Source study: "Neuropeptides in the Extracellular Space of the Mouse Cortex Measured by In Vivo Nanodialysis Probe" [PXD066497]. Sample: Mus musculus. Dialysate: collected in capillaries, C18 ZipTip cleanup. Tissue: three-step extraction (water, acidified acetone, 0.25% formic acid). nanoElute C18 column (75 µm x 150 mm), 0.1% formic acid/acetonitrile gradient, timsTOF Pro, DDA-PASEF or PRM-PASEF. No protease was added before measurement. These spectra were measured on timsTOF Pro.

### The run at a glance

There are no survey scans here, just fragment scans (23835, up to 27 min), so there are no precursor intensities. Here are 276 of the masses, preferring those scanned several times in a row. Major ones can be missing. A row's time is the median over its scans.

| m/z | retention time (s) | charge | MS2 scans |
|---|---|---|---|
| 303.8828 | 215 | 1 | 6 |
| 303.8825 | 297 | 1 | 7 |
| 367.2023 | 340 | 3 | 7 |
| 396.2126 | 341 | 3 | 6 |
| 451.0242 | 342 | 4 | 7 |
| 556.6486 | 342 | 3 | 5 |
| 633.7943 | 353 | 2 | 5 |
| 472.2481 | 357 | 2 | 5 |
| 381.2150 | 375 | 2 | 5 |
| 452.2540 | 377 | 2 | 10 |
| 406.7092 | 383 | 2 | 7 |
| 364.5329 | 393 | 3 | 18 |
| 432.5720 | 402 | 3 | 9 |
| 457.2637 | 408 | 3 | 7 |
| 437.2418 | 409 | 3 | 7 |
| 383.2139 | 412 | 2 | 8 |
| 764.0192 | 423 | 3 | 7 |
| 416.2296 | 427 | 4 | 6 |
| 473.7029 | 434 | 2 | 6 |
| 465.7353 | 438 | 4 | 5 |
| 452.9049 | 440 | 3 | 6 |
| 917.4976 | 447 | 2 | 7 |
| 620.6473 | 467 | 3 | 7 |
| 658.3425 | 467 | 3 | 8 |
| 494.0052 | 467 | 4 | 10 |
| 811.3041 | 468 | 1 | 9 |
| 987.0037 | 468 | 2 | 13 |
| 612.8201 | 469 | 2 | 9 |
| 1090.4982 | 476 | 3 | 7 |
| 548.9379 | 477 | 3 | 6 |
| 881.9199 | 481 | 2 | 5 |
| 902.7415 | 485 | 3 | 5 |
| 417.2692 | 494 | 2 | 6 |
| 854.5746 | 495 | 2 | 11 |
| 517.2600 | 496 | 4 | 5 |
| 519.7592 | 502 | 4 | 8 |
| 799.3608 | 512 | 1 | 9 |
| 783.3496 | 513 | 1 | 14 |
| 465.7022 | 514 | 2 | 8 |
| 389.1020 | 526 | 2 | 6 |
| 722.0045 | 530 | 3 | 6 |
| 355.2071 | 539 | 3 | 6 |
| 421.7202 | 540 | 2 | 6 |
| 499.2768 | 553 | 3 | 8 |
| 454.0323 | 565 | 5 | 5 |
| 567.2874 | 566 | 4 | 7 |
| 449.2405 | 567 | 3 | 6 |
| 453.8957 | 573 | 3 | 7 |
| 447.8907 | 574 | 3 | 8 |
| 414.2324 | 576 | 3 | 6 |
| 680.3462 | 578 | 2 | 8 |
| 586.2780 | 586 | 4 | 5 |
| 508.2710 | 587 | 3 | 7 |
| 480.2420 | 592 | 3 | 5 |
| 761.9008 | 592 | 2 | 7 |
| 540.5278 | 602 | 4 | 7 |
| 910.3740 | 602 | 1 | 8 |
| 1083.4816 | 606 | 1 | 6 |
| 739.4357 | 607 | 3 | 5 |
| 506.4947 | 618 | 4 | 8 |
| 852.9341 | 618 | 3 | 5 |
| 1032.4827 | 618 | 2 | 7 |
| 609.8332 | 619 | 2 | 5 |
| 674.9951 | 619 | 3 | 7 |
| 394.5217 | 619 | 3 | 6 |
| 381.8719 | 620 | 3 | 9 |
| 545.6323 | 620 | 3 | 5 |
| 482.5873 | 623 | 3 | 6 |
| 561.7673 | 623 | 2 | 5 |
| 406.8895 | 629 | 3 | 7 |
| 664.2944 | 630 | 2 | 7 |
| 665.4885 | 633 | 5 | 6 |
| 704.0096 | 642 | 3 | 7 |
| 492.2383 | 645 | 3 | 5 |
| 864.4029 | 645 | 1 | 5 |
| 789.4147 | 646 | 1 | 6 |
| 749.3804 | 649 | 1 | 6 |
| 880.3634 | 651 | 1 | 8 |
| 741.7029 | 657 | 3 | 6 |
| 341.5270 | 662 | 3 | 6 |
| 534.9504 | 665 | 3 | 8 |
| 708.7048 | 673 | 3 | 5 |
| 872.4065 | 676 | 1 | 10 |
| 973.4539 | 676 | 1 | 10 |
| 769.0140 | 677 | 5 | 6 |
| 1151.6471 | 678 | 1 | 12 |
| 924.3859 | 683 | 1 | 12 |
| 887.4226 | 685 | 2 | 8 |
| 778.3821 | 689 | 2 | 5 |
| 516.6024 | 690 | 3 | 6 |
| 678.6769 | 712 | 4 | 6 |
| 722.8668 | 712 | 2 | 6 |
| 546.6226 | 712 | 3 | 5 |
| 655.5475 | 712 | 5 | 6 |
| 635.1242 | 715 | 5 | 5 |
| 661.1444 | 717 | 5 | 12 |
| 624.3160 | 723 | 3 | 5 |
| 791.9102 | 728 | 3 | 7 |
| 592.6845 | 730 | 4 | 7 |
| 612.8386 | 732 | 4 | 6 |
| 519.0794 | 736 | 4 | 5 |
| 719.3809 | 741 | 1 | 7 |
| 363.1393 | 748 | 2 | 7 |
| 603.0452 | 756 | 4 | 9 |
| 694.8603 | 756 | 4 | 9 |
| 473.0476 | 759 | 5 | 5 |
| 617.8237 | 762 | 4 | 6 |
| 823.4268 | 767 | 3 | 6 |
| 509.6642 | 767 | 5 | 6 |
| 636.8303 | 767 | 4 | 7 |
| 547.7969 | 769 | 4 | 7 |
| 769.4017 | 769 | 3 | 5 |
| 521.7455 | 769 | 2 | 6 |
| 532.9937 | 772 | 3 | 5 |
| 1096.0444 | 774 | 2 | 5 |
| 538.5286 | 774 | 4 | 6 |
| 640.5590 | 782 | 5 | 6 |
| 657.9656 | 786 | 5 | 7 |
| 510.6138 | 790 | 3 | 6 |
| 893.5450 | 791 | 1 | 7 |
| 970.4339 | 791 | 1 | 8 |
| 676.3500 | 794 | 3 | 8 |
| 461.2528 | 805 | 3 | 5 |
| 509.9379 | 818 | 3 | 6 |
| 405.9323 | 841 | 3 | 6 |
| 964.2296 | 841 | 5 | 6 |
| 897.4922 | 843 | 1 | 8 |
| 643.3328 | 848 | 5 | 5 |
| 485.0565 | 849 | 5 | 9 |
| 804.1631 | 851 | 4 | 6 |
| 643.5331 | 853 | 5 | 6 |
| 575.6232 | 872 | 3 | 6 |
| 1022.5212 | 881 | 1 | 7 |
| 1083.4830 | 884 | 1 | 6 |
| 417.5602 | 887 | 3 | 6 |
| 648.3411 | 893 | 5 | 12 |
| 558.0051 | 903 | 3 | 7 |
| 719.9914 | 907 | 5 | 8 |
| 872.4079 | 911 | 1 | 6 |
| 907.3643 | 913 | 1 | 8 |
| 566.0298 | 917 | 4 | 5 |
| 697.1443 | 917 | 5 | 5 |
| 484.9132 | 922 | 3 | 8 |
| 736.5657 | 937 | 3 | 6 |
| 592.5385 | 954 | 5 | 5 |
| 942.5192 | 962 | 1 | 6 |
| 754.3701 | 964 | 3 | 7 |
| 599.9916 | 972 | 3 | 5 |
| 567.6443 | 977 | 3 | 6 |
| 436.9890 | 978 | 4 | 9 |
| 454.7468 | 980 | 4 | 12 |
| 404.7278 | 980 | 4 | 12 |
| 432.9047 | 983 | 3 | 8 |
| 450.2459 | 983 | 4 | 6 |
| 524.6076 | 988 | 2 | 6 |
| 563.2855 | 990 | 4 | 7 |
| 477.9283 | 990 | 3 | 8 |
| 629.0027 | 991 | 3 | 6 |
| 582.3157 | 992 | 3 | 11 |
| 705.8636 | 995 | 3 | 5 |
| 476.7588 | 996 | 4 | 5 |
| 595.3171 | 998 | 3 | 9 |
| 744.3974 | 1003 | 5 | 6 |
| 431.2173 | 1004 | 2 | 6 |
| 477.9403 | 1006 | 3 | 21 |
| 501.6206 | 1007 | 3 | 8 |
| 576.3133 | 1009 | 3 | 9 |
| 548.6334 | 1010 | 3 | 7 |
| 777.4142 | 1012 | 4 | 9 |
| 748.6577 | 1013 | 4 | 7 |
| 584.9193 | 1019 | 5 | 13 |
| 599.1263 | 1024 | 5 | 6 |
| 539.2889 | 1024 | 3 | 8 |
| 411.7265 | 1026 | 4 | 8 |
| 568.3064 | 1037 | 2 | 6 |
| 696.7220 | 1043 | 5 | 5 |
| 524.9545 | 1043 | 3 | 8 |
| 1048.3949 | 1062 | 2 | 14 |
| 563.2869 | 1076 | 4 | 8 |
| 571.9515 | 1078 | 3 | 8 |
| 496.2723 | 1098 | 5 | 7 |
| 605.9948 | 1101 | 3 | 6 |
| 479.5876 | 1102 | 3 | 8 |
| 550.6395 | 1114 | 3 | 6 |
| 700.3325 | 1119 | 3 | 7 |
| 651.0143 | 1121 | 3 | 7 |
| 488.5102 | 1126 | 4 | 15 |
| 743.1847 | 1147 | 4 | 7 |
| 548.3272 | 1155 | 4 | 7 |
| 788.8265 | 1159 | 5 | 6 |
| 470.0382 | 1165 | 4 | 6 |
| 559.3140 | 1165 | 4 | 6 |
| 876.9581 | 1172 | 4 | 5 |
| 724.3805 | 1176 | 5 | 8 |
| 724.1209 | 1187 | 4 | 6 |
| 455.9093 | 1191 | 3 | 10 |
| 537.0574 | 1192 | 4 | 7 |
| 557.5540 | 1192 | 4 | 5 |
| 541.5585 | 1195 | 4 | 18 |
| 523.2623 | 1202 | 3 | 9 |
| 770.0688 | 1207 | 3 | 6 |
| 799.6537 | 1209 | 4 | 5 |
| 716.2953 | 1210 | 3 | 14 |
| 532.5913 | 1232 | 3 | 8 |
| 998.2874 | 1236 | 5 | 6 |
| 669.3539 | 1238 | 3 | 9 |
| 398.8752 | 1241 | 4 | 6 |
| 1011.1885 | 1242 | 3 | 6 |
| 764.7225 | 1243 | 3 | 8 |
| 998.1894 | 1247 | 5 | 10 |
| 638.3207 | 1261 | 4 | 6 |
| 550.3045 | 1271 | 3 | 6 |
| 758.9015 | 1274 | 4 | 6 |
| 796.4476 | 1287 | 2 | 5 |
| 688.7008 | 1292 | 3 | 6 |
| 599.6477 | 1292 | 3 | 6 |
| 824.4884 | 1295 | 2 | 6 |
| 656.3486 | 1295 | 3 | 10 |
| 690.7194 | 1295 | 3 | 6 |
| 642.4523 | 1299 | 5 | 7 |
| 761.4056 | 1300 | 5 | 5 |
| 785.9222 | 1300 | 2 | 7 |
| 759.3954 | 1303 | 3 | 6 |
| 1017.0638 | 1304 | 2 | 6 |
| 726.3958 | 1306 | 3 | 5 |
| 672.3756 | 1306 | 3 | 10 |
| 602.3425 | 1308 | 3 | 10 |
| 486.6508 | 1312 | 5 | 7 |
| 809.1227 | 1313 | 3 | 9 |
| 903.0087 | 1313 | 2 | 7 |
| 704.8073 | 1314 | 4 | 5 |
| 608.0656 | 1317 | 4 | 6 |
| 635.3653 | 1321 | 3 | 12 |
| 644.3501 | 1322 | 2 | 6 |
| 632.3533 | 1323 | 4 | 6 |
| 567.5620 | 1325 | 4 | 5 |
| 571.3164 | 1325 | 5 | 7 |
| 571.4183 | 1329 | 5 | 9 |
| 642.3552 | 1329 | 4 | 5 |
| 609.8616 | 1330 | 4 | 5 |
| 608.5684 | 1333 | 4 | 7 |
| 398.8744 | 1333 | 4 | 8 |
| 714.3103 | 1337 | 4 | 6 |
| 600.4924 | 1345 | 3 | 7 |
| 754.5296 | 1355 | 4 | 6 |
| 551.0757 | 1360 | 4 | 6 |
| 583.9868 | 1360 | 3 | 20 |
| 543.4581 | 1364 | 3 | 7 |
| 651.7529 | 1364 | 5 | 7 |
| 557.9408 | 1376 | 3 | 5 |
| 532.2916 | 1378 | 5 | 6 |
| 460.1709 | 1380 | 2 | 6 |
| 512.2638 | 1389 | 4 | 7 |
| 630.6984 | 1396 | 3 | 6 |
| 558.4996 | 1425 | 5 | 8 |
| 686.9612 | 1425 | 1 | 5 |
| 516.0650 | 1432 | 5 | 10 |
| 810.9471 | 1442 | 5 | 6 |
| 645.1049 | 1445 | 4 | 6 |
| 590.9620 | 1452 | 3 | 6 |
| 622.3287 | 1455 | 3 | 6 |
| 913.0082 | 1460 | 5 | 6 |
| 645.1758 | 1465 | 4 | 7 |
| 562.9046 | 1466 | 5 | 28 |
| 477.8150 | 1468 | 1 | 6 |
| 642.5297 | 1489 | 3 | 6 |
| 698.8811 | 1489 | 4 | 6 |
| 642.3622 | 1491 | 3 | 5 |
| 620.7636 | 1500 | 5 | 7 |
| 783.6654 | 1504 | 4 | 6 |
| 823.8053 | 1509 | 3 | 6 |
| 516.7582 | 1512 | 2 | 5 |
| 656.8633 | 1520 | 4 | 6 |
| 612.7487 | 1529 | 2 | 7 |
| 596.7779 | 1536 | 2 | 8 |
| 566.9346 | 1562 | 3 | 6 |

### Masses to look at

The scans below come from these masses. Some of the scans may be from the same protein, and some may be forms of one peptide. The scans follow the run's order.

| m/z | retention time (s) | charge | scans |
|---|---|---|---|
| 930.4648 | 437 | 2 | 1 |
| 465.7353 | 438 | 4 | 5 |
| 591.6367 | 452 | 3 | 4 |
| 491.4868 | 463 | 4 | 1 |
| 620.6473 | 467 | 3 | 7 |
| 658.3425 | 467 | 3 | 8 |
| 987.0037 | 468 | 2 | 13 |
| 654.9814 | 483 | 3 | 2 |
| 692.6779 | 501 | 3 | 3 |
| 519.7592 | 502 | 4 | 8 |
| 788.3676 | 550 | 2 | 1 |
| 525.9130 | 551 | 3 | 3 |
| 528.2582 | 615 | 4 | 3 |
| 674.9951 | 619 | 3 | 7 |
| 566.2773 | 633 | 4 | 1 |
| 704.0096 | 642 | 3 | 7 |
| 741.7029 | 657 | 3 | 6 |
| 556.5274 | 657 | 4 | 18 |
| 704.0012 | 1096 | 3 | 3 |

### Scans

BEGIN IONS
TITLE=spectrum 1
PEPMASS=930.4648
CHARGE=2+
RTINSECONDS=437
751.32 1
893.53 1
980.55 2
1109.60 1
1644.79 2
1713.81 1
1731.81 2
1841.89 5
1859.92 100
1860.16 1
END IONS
Possible sequences: {"SKQEYDESGPSIVHRK": 0.90}
From: Actin, cytoplasmic 1 (Actb, P60710) (or a close relative)
Ion assignments:
751.32: b6
893.53: y8
980.55: y9
1109.60: y10
1644.79: y14
1713.81: b15
1859.92: precursor

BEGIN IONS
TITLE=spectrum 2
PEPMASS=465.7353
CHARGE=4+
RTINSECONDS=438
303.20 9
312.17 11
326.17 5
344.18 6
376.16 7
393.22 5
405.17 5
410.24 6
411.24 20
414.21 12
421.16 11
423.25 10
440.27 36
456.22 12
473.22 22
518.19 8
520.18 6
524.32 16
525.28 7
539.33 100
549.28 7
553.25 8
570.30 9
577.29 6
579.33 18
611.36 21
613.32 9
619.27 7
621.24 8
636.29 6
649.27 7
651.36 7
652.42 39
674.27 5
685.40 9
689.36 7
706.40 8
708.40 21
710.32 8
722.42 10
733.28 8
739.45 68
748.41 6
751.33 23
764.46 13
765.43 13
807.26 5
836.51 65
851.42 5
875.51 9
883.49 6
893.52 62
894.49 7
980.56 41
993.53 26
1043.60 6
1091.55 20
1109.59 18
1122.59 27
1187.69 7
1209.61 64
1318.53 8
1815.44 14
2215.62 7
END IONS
Same neutral mass as scan 1, at another charge and at about the same time. Recurring here: that scan's b6, y8, y9 and y10.
Possible sequences: {"SKQEYDESGPSIVHRK": 0.99}
From: Actin, cytoplasmic 1 (Actb, P60710) (or a close relative)
Ion assignments:
326.17: b3-H2O
344.18: b3
376.16: b6++
410.24: y7-NH3++
423.25: y3-NH3
440.27: y3
456.22: b4-NH3
473.22: b4
539.33: y4
619.27: b5-NH3
636.29: b5
652.42: y5
722.42: y6-NH3
739.45: y6
751.33: b6
836.51: y7
875.51: y8-H2O
893.52: y8
980.56: y9
1109.59: y10

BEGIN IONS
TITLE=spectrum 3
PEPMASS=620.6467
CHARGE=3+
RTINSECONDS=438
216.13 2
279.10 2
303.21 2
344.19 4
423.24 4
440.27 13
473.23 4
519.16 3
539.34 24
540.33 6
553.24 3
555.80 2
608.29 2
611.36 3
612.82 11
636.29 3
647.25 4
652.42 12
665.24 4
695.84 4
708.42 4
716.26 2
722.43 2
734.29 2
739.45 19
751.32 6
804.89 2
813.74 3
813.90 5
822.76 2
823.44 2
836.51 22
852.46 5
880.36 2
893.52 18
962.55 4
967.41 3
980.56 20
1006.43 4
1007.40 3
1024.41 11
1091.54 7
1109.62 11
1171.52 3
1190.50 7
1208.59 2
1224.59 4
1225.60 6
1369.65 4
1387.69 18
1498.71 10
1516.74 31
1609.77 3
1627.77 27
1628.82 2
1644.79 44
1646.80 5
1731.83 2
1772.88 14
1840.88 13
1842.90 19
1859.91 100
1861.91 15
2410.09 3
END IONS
The same neutral mass as scan 1, at another charge and at about the same time. The peaks in common include that scan's b6, y8, y9, y10 and y14.
Possible sequences: {"SKQEYDESGPSIVHRK": 0.99}
From: Actin, cytoplasmic 1 (Actb, P60710) (or a close relative)
Ion assignments:
216.13: b2
303.21: y2
344.19: b3
423.24: y3-NH3
440.27: y3
473.23: b4
539.34: y4
612.82: y11++
636.29: b5
652.42: y5
722.43: y6-NH3
734.29: b6-NH3
739.45: y6
751.32: b6
813.90: y14-H2O++
836.51: y7
880.36: b7
893.52: y8
962.55: y9-H2O
967.41: b8
980.56: y9
1007.40: b9-NH3
1024.41: b9
1109.62: y10
1190.50: b11-H2O
1369.65: y12-H2O
1387.69: y12
1498.71: y13-H2O
1516.74: y13
1627.77: y14-NH3
1644.79: y14
1772.88: y15
1859.91: precursor

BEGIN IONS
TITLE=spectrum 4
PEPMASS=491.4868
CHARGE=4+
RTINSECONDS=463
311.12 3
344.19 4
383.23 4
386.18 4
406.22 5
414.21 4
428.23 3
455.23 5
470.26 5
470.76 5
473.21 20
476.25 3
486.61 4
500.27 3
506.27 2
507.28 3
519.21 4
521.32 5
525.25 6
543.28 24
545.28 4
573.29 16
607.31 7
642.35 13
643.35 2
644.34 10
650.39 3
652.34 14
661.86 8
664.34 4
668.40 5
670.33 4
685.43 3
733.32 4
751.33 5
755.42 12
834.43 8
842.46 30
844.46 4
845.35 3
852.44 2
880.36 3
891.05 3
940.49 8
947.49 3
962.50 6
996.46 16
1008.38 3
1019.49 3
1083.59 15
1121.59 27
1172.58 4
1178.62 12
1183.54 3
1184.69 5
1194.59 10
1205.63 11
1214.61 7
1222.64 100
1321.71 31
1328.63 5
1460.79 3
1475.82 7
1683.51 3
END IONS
Compared with scan 3, this peptide measures about 103.00 Da heavier. Shared peaks include scan 3's b3, b6 and b7. Moved by the same mass: scan 3's y2 to 406.22 (y3 here), y3 to 543.28 (y4 here), y5 to 755.42 (y6 here), y6 to 842.46 (y7 here).
Possible sequences: {"SKQEYDESGPSIVHRKC": 0.99}
From: Actin, cytoplasmic 1 (Actb, P60710) (or a close relative)
Ion assignments:
344.19: b3
406.22: y3
455.23: b4-H2O
470.26: y8++
470.76: y8++ 13C
543.28: y4
642.35: y5
664.34: y12++
733.32: b6-H2O
751.33: b6
755.42: y6
842.46: y7
880.36: b7
1083.59: y10
1194.59: y11-H2O

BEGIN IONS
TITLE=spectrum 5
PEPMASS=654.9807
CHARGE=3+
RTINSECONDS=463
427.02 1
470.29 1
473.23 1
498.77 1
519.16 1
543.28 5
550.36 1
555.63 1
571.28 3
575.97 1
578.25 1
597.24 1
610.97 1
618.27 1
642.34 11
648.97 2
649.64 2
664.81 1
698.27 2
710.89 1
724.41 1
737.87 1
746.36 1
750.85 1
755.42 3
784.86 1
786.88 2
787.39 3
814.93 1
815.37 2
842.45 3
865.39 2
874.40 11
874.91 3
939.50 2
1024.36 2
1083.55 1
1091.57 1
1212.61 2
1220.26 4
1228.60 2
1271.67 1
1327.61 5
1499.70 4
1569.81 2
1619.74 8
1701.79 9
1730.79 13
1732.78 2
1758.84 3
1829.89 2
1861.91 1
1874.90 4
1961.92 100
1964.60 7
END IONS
Same neutral mass as scan 4, at another charge and at about the same time. Shared peaks include scan 4's y4, y5, y6 and y7.
Possible sequences: {"SKQEYDESGPSIVHRKC": 0.99}
From: Actin, cytoplasmic 1 (Actb, P60710) (or a close relative)
Ion assignments:
473.23: b4
498.77: y9++
543.28: y4
618.27: b5-H2O
642.34: y5
648.97: precursor-H2O+++
755.42: y6
842.45: y7
865.39: y15-H2O++
874.40: y15++
939.50: y8
1083.55: y10
1212.61: y11
1327.61: y12
1619.74: y14
1730.79: y15-NH3

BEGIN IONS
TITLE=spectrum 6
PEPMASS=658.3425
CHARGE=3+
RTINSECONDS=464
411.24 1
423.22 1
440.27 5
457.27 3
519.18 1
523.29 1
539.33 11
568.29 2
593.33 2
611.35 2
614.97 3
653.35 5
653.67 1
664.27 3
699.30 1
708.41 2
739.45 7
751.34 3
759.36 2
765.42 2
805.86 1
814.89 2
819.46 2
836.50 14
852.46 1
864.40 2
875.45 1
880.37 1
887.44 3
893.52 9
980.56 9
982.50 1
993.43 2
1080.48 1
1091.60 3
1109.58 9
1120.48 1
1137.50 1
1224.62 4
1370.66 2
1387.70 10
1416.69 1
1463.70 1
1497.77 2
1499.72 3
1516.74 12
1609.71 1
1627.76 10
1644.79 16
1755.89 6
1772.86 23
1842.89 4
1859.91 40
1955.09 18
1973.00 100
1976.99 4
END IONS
Against scan 3, the neutral mass is about 113.09 Da heavier. The peaks in common include that scan's y6, y7, y8, y9, y12, y13, y14 and y15. Moved by the same mass: that scan's b3 to 457.27 (b4 here), b6 to 864.40 (b7 here), b7 to 993.43 (b8 here), b8 to 1080.48 (b9 here), b9 to 1137.50 (b10 here).
Possible sequences: {"ISKQEYDESGPSIVHRK": 0.99}
From: Actin, cytoplasmic 1 (Actb, P60710) (or a close relative)
Ion assignments:
440.27: y3
457.27: b4
539.33: y4
568.29: b5-H2O
739.45: y6
819.46: y7-NH3
836.50: y7
864.40: b7
893.52: y8
980.56: y9
993.43: b8
1080.48: b9
1091.60: y10-H2O
1109.58: y10
1120.48: b10-NH3
1137.50: b10
1224.62: y11
1370.66: y12-NH3
1387.70: y12
1416.69: b13-H2O
1499.72: y13-NH3
1516.74: y13
1627.76: y14-NH3
1644.79: y14
1755.89: y15-NH3
1772.86: y15
1842.89: y16-NH3
1859.91: y16
1973.00: precursor

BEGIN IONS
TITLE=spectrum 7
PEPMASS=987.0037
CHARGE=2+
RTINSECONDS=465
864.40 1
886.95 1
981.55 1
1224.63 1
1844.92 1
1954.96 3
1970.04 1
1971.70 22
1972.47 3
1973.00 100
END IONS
Possible sequences: {"ISKQEYDESGPSIVHRK": 0.60, "anything else": 0.40}
From: Actin, cytoplasmic 1 (Actb, P60710) (or a close relative), if the peptide is right
Ion assignments:
864.40: b7
886.95: y15++
1224.63: y11
1973.00: precursor

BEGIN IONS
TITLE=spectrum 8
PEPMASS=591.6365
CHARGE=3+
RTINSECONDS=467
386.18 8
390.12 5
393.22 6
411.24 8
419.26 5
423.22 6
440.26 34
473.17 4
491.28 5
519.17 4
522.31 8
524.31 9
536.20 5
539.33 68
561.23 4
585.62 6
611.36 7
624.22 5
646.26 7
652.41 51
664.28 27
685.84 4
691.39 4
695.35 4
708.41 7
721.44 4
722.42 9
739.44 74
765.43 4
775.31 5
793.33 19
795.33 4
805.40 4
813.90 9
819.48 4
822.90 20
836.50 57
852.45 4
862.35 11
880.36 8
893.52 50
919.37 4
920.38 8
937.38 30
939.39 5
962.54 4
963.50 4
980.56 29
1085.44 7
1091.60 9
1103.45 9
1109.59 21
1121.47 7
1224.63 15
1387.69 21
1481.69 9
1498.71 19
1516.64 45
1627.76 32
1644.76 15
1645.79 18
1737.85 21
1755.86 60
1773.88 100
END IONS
Compared with scan 2, the neutral mass is about 87.02 Da lighter. Recurring here: that scan's y3, y4, y5, y6, y7, y8, y9 and y10.
Possible sequences: {"KQEYDESGPSIVHRK": 0.99}
From: Actin, cytoplasmic 1 (Actb, P60710) (or a close relative)
Ion assignments:
440.26: y3
522.31: y4-NH3
539.33: y4
561.23: b10++
585.62: precursor-H2O+++
652.41: y5
664.28: b5
685.84: y12-NH3++
721.44: y6-H2O
722.42: y6-NH3
739.44: y6
775.31: b6-H2O
793.33: b6
813.90: b14++
819.48: y7-NH3
822.90: y14++
836.50: y7
862.35: b7-H2O
880.36: b7
893.52: y8
919.37: b8-H2O
920.38: b8-NH3
937.38: b8
962.54: y9-H2O
980.56: y9
1091.60: y10-H2O
1103.45: b10-H2O
1109.59: y10
1121.47: b10
1224.63: y11
1387.69: y12
1498.71: y13-H2O
1627.76: y14-NH3
1644.76: y14

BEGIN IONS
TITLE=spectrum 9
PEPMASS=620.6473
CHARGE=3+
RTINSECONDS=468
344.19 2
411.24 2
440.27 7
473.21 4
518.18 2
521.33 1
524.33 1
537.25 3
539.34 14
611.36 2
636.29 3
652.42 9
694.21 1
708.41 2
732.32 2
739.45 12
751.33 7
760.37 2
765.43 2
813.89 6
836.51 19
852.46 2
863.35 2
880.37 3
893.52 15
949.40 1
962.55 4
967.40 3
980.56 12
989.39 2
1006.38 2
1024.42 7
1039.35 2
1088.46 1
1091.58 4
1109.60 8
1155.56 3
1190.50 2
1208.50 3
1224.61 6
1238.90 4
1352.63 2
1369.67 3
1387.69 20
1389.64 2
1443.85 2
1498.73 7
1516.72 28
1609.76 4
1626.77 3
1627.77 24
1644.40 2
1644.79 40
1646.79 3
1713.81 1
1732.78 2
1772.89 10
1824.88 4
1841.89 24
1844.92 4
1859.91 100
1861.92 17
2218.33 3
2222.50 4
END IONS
Same precursor as scan 3 and at about the same time. The peaks in common include scan 3's y7, y8, y9, y10, y12, y13, y14 and y15.
Possible sequences: {"SKQEYDESGPSIVHRK": 0.99}
From: Actin, cytoplasmic 1 (Actb, P60710) (or a close relative)
Ion assignments:
344.19: b3
440.27: y3
521.33: y4-H2O
539.34: y4
636.29: b5
652.42: y5
739.45: y6
751.33: b6
813.89: y14-H2O++
836.51: y7
863.35: b7-NH3
880.37: b7
893.52: y8
949.40: b8-H2O
962.55: y9-H2O
967.40: b8
980.56: y9
1024.42: b9
1091.58: y10-H2O
1109.60: y10
1190.50: b11-H2O
1208.50: b11
1224.61: y11
1369.67: y12-H2O
1387.69: y12
1498.73: y13-H2O
1516.72: y13
1626.77: y14-H2O
1627.77: y14-NH3
1644.79: y14
1713.81: b15
1772.89: y15
1859.91: precursor

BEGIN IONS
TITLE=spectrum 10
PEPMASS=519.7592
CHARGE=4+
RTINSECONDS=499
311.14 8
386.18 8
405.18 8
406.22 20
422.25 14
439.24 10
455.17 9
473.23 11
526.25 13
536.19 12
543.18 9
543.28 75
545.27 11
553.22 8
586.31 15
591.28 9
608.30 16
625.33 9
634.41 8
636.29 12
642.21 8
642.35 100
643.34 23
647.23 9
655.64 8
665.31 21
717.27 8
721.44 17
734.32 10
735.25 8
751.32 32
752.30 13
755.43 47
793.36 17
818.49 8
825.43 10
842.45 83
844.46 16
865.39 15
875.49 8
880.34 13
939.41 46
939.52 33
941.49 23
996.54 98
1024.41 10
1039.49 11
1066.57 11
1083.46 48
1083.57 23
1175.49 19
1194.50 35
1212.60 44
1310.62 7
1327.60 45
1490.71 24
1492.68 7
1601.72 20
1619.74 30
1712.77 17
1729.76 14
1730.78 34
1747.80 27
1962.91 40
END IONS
Against scan 6, this peptide measures about 103.00 Da heavier. Shifted by that mass: that scan's y3 to 543.28 (y4 here), y6 to 842.45 (y7 here), y7 to 939.52 (y8 here), y8 to 996.54 (y9 here), y9 to 1083.57 (y10 here).
Possible sequences: {"ISKQEYDESGPSIVHRKC": 0.99}
From: Actin, cytoplasmic 1 (Actb, P60710) (or a close relative)
Ion assignments:
406.22: y3
473.23: SKQE internal
526.25: y4-NH3
536.19: QEYD internal
543.28: y4
586.31: b5
625.33: y5-NH3
642.35: y5
755.43: y6
825.43: y7-NH3
842.45: y7
865.39: y15-H2O++
939.52: y8
996.54: y9
1083.57: y10
1212.60: y11
1310.62: y12-NH3
1490.71: y13
1601.72: y14-H2O
1619.74: y14
1729.76: y15-H2O
1730.78: y15-NH3
1747.80: y15
1962.91: y17

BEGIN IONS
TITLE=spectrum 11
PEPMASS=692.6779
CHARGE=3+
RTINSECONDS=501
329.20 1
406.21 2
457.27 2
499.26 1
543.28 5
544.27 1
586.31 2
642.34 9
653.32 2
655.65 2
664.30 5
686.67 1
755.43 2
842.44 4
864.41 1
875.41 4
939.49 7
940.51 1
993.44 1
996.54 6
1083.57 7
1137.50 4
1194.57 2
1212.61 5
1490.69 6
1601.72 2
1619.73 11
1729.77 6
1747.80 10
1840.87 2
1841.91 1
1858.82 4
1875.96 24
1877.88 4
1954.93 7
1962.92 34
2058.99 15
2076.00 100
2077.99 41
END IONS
Same neutral mass as scan 10, at another charge and at about the same time. Shared peaks include scan 10's y6, y9, y10, y11, y13, y14, y15 and y17.
Possible sequences: {"ISKQEYDESGPSIVHRKC": 0.99}
From: Actin, cytoplasmic 1 (Actb, P60710) (or a close relative)
Ion assignments:
457.27: b4
543.28: y4
642.34: y5
686.67: precursor-H2O+++
755.43: y6
864.41: b7
993.44: b8
996.54: y9
1083.57: y10
1137.50: b10
1212.61: y11
1490.69: y13
1601.72: y14-H2O
1619.73: y14
1729.77: y15-H2O
1747.80: y15
1962.92: y17
2076.00: precursor

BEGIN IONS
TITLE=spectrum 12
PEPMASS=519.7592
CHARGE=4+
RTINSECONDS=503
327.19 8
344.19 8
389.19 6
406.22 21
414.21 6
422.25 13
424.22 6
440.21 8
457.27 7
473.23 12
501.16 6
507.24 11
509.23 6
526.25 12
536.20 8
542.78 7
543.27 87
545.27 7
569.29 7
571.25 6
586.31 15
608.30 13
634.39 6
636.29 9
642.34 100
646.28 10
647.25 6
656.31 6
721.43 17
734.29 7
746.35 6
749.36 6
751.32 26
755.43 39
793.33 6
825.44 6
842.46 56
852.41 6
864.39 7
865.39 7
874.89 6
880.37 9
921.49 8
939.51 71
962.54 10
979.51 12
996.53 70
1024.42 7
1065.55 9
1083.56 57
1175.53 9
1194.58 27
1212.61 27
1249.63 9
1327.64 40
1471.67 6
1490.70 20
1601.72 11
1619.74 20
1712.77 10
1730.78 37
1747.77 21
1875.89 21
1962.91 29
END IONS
Same precursor as scan 10 and at about the same time. Recurring here: scan 10's y8, y9, y10, y11, y13, y14, y15 and y17.
Possible sequences: {"ISKQEYDESGPSIVHRKC": 0.99}
From: Actin, cytoplasmic 1 (Actb, P60710) (or a close relative)
Ion assignments:
389.19: y3-NH3
406.22: y3
457.27: b4
473.23: SKQE internal
526.25: y4-NH3
543.27: y4
569.29: b5-NH3
586.31: b5
642.34: y5
749.36: b6
755.43: y6
825.44: y7-NH3
842.46: y7
864.39: b7
865.39: y15-H2O++
921.49: y8-H2O
939.51: y8
979.51: y9-NH3
996.53: y9
1065.55: y10-H2O
1083.56: y10
1194.58: y11-H2O
1212.61: y11
1327.64: y12
1490.70: y13
1601.72: y14-H2O
1619.74: y14
1730.78: y15-NH3
1747.77: y15
1875.89: y16
1962.91: y17

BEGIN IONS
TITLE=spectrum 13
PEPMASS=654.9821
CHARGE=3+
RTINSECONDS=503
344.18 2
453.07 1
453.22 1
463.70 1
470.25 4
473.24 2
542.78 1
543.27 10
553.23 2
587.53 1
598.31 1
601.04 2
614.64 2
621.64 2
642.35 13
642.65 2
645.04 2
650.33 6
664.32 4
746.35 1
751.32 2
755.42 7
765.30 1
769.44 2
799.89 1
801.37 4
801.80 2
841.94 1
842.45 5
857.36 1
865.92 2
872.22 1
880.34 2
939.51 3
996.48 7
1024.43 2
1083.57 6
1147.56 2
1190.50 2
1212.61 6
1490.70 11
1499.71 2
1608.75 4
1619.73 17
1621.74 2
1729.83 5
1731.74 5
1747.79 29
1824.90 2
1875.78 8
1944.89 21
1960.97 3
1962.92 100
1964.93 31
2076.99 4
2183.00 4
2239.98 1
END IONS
Same precursor as scan 5. The peaks in common include that scan's y4, y5, y6, y7, y8, y10, y11 and y14.
Possible sequences: {"SKQEYDESGPSIVHRKC": 0.99}
From: Actin, cytoplasmic 1 (Actb, P60710) (or a close relative)
Ion assignments:
470.25: y8++
473.24: b4
543.27: y4
598.31: y11-NH3++
642.35: y5
664.32: y12++
751.32: b6
755.42: y6
801.37: y14-H2O++
842.45: y7
939.51: y8
1024.43: b9
1083.57: y10
1190.50: b11-H2O
1212.61: y11
1490.70: y13
1619.73: y14
1747.79: y15
1824.90: b16-NH3
1962.92: precursor

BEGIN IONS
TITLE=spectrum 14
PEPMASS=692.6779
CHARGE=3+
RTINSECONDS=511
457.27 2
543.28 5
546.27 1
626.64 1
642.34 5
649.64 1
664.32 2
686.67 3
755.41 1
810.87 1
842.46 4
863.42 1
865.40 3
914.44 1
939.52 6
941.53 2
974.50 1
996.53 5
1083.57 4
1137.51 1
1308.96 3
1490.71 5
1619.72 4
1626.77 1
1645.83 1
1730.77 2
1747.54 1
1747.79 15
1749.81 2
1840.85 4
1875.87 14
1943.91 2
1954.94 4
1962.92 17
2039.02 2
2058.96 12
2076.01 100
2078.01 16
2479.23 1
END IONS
Same precursor as scan 11 and at about the same time. Shared peaks include that scan's y4, y5, y9, y10, y13, y14, y15 and y17.
Possible sequences: {"ISKQEYDESGPSIVHRKC": 0.99}
From: Actin, cytoplasmic 1 (Actb, P60710) (or a close relative)
Ion assignments:
543.28: y4
642.34: y5
664.32: y12++
686.67: precursor-H2O+++
842.46: y7
865.40: y15-H2O++
939.52: y8
996.53: y9
1083.57: y10
1137.51: b10
1490.71: y13
1619.72: y14
1730.77: y15-NH3
1747.79: y15
1875.87: y16
1962.92: y17
2076.01: precursor

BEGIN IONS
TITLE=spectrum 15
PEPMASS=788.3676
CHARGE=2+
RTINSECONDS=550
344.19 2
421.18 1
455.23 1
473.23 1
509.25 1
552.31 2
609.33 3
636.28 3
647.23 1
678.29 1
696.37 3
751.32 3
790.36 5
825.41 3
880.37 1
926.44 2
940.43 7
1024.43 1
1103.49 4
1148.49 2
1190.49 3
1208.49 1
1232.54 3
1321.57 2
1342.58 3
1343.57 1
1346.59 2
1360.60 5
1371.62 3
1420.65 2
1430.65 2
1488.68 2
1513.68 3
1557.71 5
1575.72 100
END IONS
Relative to scan 2, the neutral mass is about 284.19 Da lighter. Shared peaks include that scan's b3, b4, b5 and b6. Shifted by that mass: that scan's y7 to 552.31 (y5 here), y8 to 609.33 (y6 here), y9 to 696.37 (y7 here), y10 to 825.41 (y8 here).
Possible sequences: {"SKQEYDESGPSIVH": 0.99}
From: Actin, cytoplasmic 1 (Actb, P60710) (or a close relative)
Ion assignments:
344.19: b3
473.23: b4
552.31: y5
609.33: y6
636.28: b5
696.37: y7
751.32: b6
825.41: y8
880.37: b7
940.43: y9
1024.43: b9
1103.49: y10
1190.49: b11-H2O
1208.49: b11
1232.54: y11
1321.57: b12
1342.58: y12-H2O
1343.57: y12-NH3
1360.60: y12
1420.65: b13
1488.68: y13
1575.72: precursor

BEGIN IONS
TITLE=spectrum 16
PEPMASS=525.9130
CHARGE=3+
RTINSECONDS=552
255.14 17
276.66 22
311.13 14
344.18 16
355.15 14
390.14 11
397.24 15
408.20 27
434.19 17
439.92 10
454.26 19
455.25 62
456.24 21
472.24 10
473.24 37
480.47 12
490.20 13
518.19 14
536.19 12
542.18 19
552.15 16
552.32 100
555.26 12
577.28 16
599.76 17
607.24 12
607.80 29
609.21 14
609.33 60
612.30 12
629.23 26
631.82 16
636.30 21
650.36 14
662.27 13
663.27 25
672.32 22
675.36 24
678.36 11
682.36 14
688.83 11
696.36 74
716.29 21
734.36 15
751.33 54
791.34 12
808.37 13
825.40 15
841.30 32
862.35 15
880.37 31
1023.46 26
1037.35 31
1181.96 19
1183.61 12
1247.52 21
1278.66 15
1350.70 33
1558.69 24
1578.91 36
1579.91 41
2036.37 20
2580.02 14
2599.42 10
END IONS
The same neutral mass as scan 15, in a different charge state and at about the same time. The peaks in common include that scan's b5, b6, b7, y5, y6, y7 and y8.
Possible sequences: {"SKQEYDESGPSIVH": 0.99}
From: Actin, cytoplasmic 1 (Actb, P60710) (or a close relative)
Ion assignments:
255.14: y2
276.66: y5++
397.24: PSIV internal
473.24: b4
552.32: y5
609.33: y6
636.30: b5
678.36: y7-H2O
696.36: y7
751.33: b6
825.40: y8
862.35: b7-H2O
880.37: b7

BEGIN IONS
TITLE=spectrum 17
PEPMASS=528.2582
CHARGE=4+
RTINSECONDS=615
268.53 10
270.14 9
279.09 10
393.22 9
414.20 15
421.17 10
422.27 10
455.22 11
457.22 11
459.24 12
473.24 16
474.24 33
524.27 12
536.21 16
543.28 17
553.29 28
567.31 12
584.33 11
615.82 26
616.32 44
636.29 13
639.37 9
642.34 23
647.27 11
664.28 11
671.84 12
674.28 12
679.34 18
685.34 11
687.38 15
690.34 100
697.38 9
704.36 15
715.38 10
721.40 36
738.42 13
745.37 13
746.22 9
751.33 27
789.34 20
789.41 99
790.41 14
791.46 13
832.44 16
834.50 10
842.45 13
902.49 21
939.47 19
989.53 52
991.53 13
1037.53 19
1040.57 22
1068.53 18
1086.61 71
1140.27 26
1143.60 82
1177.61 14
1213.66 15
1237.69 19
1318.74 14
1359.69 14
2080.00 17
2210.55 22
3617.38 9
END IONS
Relative to scan 13, this peptide measures about 147.08 Da heavier. The peaks in common include that scan's b4 and b6. Shifted by that mass: scan 13's y4 to 690.34 (y5 here), y5 to 789.41 (y6 here), y6 to 902.49 (y7 here), y7 to 989.53 (y8 here), y8 to 1086.61 (y9 here).
Possible sequences: {"SKQEYDESGPSIVHRKCF": 0.99}
From: Actin, cytoplasmic 1 (Actb, P60710) (or a close relative)
Ion assignments:
421.17: QEY internal
455.22: b4-H2O
473.24: b4
553.29: y4
615.82: y11++
636.29: b5
671.84: y12-NH3++
690.34: y5
751.33: b6
789.41: y6
902.49: y7
989.53: y8
1086.61: y9
1143.60: y10
1359.69: y12

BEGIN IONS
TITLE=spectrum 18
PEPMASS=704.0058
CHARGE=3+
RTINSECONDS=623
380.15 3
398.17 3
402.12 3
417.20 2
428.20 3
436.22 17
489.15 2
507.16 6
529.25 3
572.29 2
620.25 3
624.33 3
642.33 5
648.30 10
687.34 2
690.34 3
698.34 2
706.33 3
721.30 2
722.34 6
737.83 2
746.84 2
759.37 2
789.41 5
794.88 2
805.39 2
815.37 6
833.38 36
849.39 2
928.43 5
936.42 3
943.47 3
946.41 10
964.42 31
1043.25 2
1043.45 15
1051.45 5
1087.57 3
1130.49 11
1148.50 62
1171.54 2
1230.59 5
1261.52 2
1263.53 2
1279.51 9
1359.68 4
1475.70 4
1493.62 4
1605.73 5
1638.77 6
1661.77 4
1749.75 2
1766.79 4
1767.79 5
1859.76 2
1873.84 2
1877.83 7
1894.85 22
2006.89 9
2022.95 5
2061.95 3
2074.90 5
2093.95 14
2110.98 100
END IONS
Same neutral mass as scan 17, at another charge and at about the same time. Recurring here: scan 17's y5, y6 and y12.
Possible sequences: {"SKQEYDESGPSIVHRKCF": 0.90}
From: Actin, cytoplasmic 1 (Actb, P60710) (or a close relative)
Ion assignments:
380.15: y3-NH3
690.34: y5
789.41: y6
1359.68: y12
1749.75: y15-NH3
1766.79: y15
1767.79: y15 13C
1877.83: y16-NH3
1894.85: y16
2022.95: y17

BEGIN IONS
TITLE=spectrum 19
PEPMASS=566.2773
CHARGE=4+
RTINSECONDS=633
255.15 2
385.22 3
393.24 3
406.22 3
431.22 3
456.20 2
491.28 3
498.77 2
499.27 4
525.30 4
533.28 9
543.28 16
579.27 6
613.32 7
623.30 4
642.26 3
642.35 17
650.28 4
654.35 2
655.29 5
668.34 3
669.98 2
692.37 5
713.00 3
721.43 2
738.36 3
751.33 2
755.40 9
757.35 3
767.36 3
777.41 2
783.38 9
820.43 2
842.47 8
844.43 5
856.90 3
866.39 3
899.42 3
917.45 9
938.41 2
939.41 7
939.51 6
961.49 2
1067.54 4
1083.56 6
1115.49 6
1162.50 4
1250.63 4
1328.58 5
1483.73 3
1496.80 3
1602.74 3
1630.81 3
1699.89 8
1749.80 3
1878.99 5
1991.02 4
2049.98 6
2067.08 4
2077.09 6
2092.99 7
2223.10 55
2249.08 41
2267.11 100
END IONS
Relative to scan 11, this peptide measures about 186.07 Da heavier. Shared peaks include that scan's y4, y5 and y10.
Possible sequences: {"WISKQEYDESGPSIVHRKC": 0.90}
From: Actin, cytoplasmic 1 (Actb, P60710) (or a close relative)
Ion assignments:
406.22: y3
498.77: y9++
533.28: y10-H2O++
543.28: y4
642.35: y5
842.47: y7
917.45: b7-H2O
939.51: y8
1083.56: y10
1162.50: b9-NH3
1602.74: b14-H2O

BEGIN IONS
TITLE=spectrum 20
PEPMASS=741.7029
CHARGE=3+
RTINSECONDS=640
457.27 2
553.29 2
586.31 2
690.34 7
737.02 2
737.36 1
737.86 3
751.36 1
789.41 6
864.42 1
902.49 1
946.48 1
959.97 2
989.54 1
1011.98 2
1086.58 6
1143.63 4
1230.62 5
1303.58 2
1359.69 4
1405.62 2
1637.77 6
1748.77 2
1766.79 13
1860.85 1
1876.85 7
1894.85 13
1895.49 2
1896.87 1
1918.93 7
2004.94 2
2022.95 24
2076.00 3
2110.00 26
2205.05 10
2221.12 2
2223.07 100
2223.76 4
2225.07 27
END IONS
Compared with scan 17, the neutral mass is about 113.08 Da heavier. The peaks in common include that scan's y4, y5, y6, y7, y8 and y12. Shifted by that mass: scan 17's b4 to 586.31 (b5 here), b6 to 864.42 (b7 here).
Possible sequences: {"ISKQEYDESGPSIVHRKCF": 0.99}
From: Actin, cytoplasmic 1 (Actb, P60710) (or a close relative)
Ion assignments:
457.27: b4
553.29: y4
586.31: b5
690.34: y5
737.86: y13++
789.41: y6
864.42: b7
902.49: y7
989.54: y8
1011.98: y17++
1086.58: y9
1230.62: y11
1303.58: b12-H2O
1359.69: y12
1637.77: y14
1748.77: y15-H2O
1766.79: y15
1876.85: y16-H2O
1894.85: y16
2004.94: y17-H2O
2022.95: y17
2110.00: y18
2223.07: precursor

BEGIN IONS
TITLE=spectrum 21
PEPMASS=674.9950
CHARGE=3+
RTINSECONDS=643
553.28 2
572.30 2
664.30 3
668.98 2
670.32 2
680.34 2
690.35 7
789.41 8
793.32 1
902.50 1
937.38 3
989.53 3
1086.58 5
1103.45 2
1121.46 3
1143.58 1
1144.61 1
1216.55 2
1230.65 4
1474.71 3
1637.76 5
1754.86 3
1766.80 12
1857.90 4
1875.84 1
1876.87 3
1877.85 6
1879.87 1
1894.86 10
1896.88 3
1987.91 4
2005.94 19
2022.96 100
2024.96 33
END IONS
Compared with scan 18, the neutral mass is about 87.03 Da lighter. Recurring here: that scan's y5, y6, y15 and y16.
Possible sequences: {"KQEYDESGPSIVHRKCF": 0.99}
From: Actin, cytoplasmic 1 (Actb, P60710) (or a close relative)
Ion assignments:
553.28: y4
572.30: y10++
664.30: b5
668.98: precursor-H2O+++
680.34: y12++
690.35: y5
789.41: y6
793.32: b6
902.50: y7
937.38: b8
989.53: y8
1086.58: y9
1103.45: b10-H2O
1121.46: b10
1216.55: b11-H2O
1230.65: y11
1474.71: y13
1637.76: y14
1754.86: b15
1766.80: y15
1857.90: b16
1876.87: y16-H2O
1877.85: y16-NH3
1894.86: y16
2022.96: precursor

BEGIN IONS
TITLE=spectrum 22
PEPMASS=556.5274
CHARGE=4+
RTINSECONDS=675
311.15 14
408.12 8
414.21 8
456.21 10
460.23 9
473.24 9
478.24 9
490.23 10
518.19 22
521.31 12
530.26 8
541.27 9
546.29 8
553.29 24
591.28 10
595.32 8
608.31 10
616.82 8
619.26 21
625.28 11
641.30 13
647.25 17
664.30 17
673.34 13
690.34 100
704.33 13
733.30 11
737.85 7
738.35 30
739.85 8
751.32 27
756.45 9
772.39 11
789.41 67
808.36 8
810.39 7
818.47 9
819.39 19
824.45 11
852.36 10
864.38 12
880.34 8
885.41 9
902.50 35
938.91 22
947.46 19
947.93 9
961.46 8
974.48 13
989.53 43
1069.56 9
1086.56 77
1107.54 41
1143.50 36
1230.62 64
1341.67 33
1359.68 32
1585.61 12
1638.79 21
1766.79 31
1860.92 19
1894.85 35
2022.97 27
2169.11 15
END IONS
The same neutral mass as scan 20, at another charge. Recurring here: that scan's y8, y9, y11, y12, y13++, y15, y16 and y17.
Possible sequences: {"ISKQEYDESGPSIVHRKCF": 0.99}
From: Actin, cytoplasmic 1 (Actb, P60710) (or a close relative)
Ion assignments:
553.29: y4
673.34: y5-NH3
690.34: y5
737.85: y13++
772.39: y6-NH3
789.41: y6
810.39: y14-H2O++
819.39: y14++
902.50: y7
947.93: y16++
989.53: y8
1069.56: y9-NH3
1086.56: y9
1230.62: y11
1341.67: y12-H2O
1359.68: y12
1766.79: y15
1894.85: y16
2022.97: y17

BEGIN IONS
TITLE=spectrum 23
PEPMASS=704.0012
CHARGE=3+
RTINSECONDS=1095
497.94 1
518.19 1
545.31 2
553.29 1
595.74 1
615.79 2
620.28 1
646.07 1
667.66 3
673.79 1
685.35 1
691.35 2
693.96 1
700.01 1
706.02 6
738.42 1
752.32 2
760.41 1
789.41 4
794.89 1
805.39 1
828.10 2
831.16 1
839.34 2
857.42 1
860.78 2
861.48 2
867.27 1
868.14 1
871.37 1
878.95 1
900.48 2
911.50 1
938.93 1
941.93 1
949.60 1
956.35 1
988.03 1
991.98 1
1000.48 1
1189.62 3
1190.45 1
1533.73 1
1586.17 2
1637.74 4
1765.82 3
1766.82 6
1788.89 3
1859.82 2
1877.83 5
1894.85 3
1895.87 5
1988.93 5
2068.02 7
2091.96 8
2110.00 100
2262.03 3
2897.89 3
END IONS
The same precursor as scan 18, but 8 min later. Recurring here: scan 18's y6, y15 and y16.
Possible sequences: {"SKQEYDESGPSIVHRKCF": 0.90}
From: Actin, cytoplasmic 1 (Actb, P60710) (or a close relative)
Ion assignments:
553.29: y4
595.74: b11-H2O++
789.41: y6
857.42: b15++
938.93: y16-H2O++
1637.74: y14
1766.82: y15
1877.83: y16-NH3
1894.85: y16
2110.00: precursor

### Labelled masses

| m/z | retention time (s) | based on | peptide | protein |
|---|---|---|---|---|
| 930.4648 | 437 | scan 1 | SKQEYDESGPSIVHRK | Actb (or a close relative) |
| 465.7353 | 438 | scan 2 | SKQEYDESGPSIVHRK | Actb (or a close relative) |
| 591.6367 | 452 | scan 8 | KQEYDESGPSIVHRK | Actb (or a close relative) |
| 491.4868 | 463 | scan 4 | SKQEYDESGPSIVHRKC | Actb (or a close relative) |
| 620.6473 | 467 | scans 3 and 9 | SKQEYDESGPSIVHRK | Actb (or a close relative) |
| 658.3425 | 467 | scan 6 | ISKQEYDESGPSIVHRK | Actb (or a close relative) |
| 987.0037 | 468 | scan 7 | ISKQEYDESGPSIVHRK (uncertain) | Actb (or a close relative), if the peptide is right |
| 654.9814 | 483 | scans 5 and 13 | SKQEYDESGPSIVHRKC | Actb (or a close relative) |
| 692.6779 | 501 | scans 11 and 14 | ISKQEYDESGPSIVHRKC | Actb (or a close relative) |
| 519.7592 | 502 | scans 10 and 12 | ISKQEYDESGPSIVHRKC | Actb (or a close relative) |
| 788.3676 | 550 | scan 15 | SKQEYDESGPSIVH | Actb (or a close relative) |
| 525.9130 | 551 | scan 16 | SKQEYDESGPSIVH | Actb (or a close relative) |
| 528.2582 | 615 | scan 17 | SKQEYDESGPSIVHRKCF | Actb (or a close relative) |
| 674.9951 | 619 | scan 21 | KQEYDESGPSIVHRKCF | Actb (or a close relative) |
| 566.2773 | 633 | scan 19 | WISKQEYDESGPSIVHRKC | Actb (or a close relative) |
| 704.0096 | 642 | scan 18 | SKQEYDESGPSIVHRKCF | Actb (or a close relative) |
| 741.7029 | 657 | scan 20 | ISKQEYDESGPSIVHRKCF | Actb (or a close relative) |
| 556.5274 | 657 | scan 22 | ISKQEYDESGPSIVHRKCF | Actb (or a close relative) |
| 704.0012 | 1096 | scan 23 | SKQEYDESGPSIVHRKCF | Actb (or a close relative) |

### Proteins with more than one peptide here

- Scans 1, 2, 3, 4, 5, 6, 8, 9, 10, 11, 12, 13, 14, 15, 16, 17, 18, 19, 20, 21, 22 and 23: 10 peptides of Actin, cytoplasmic 1 (Actb, P60710). These scans cover residues 356-375 of its 375 residues. Each could also come from a close relative. Scan 7 may belong here too.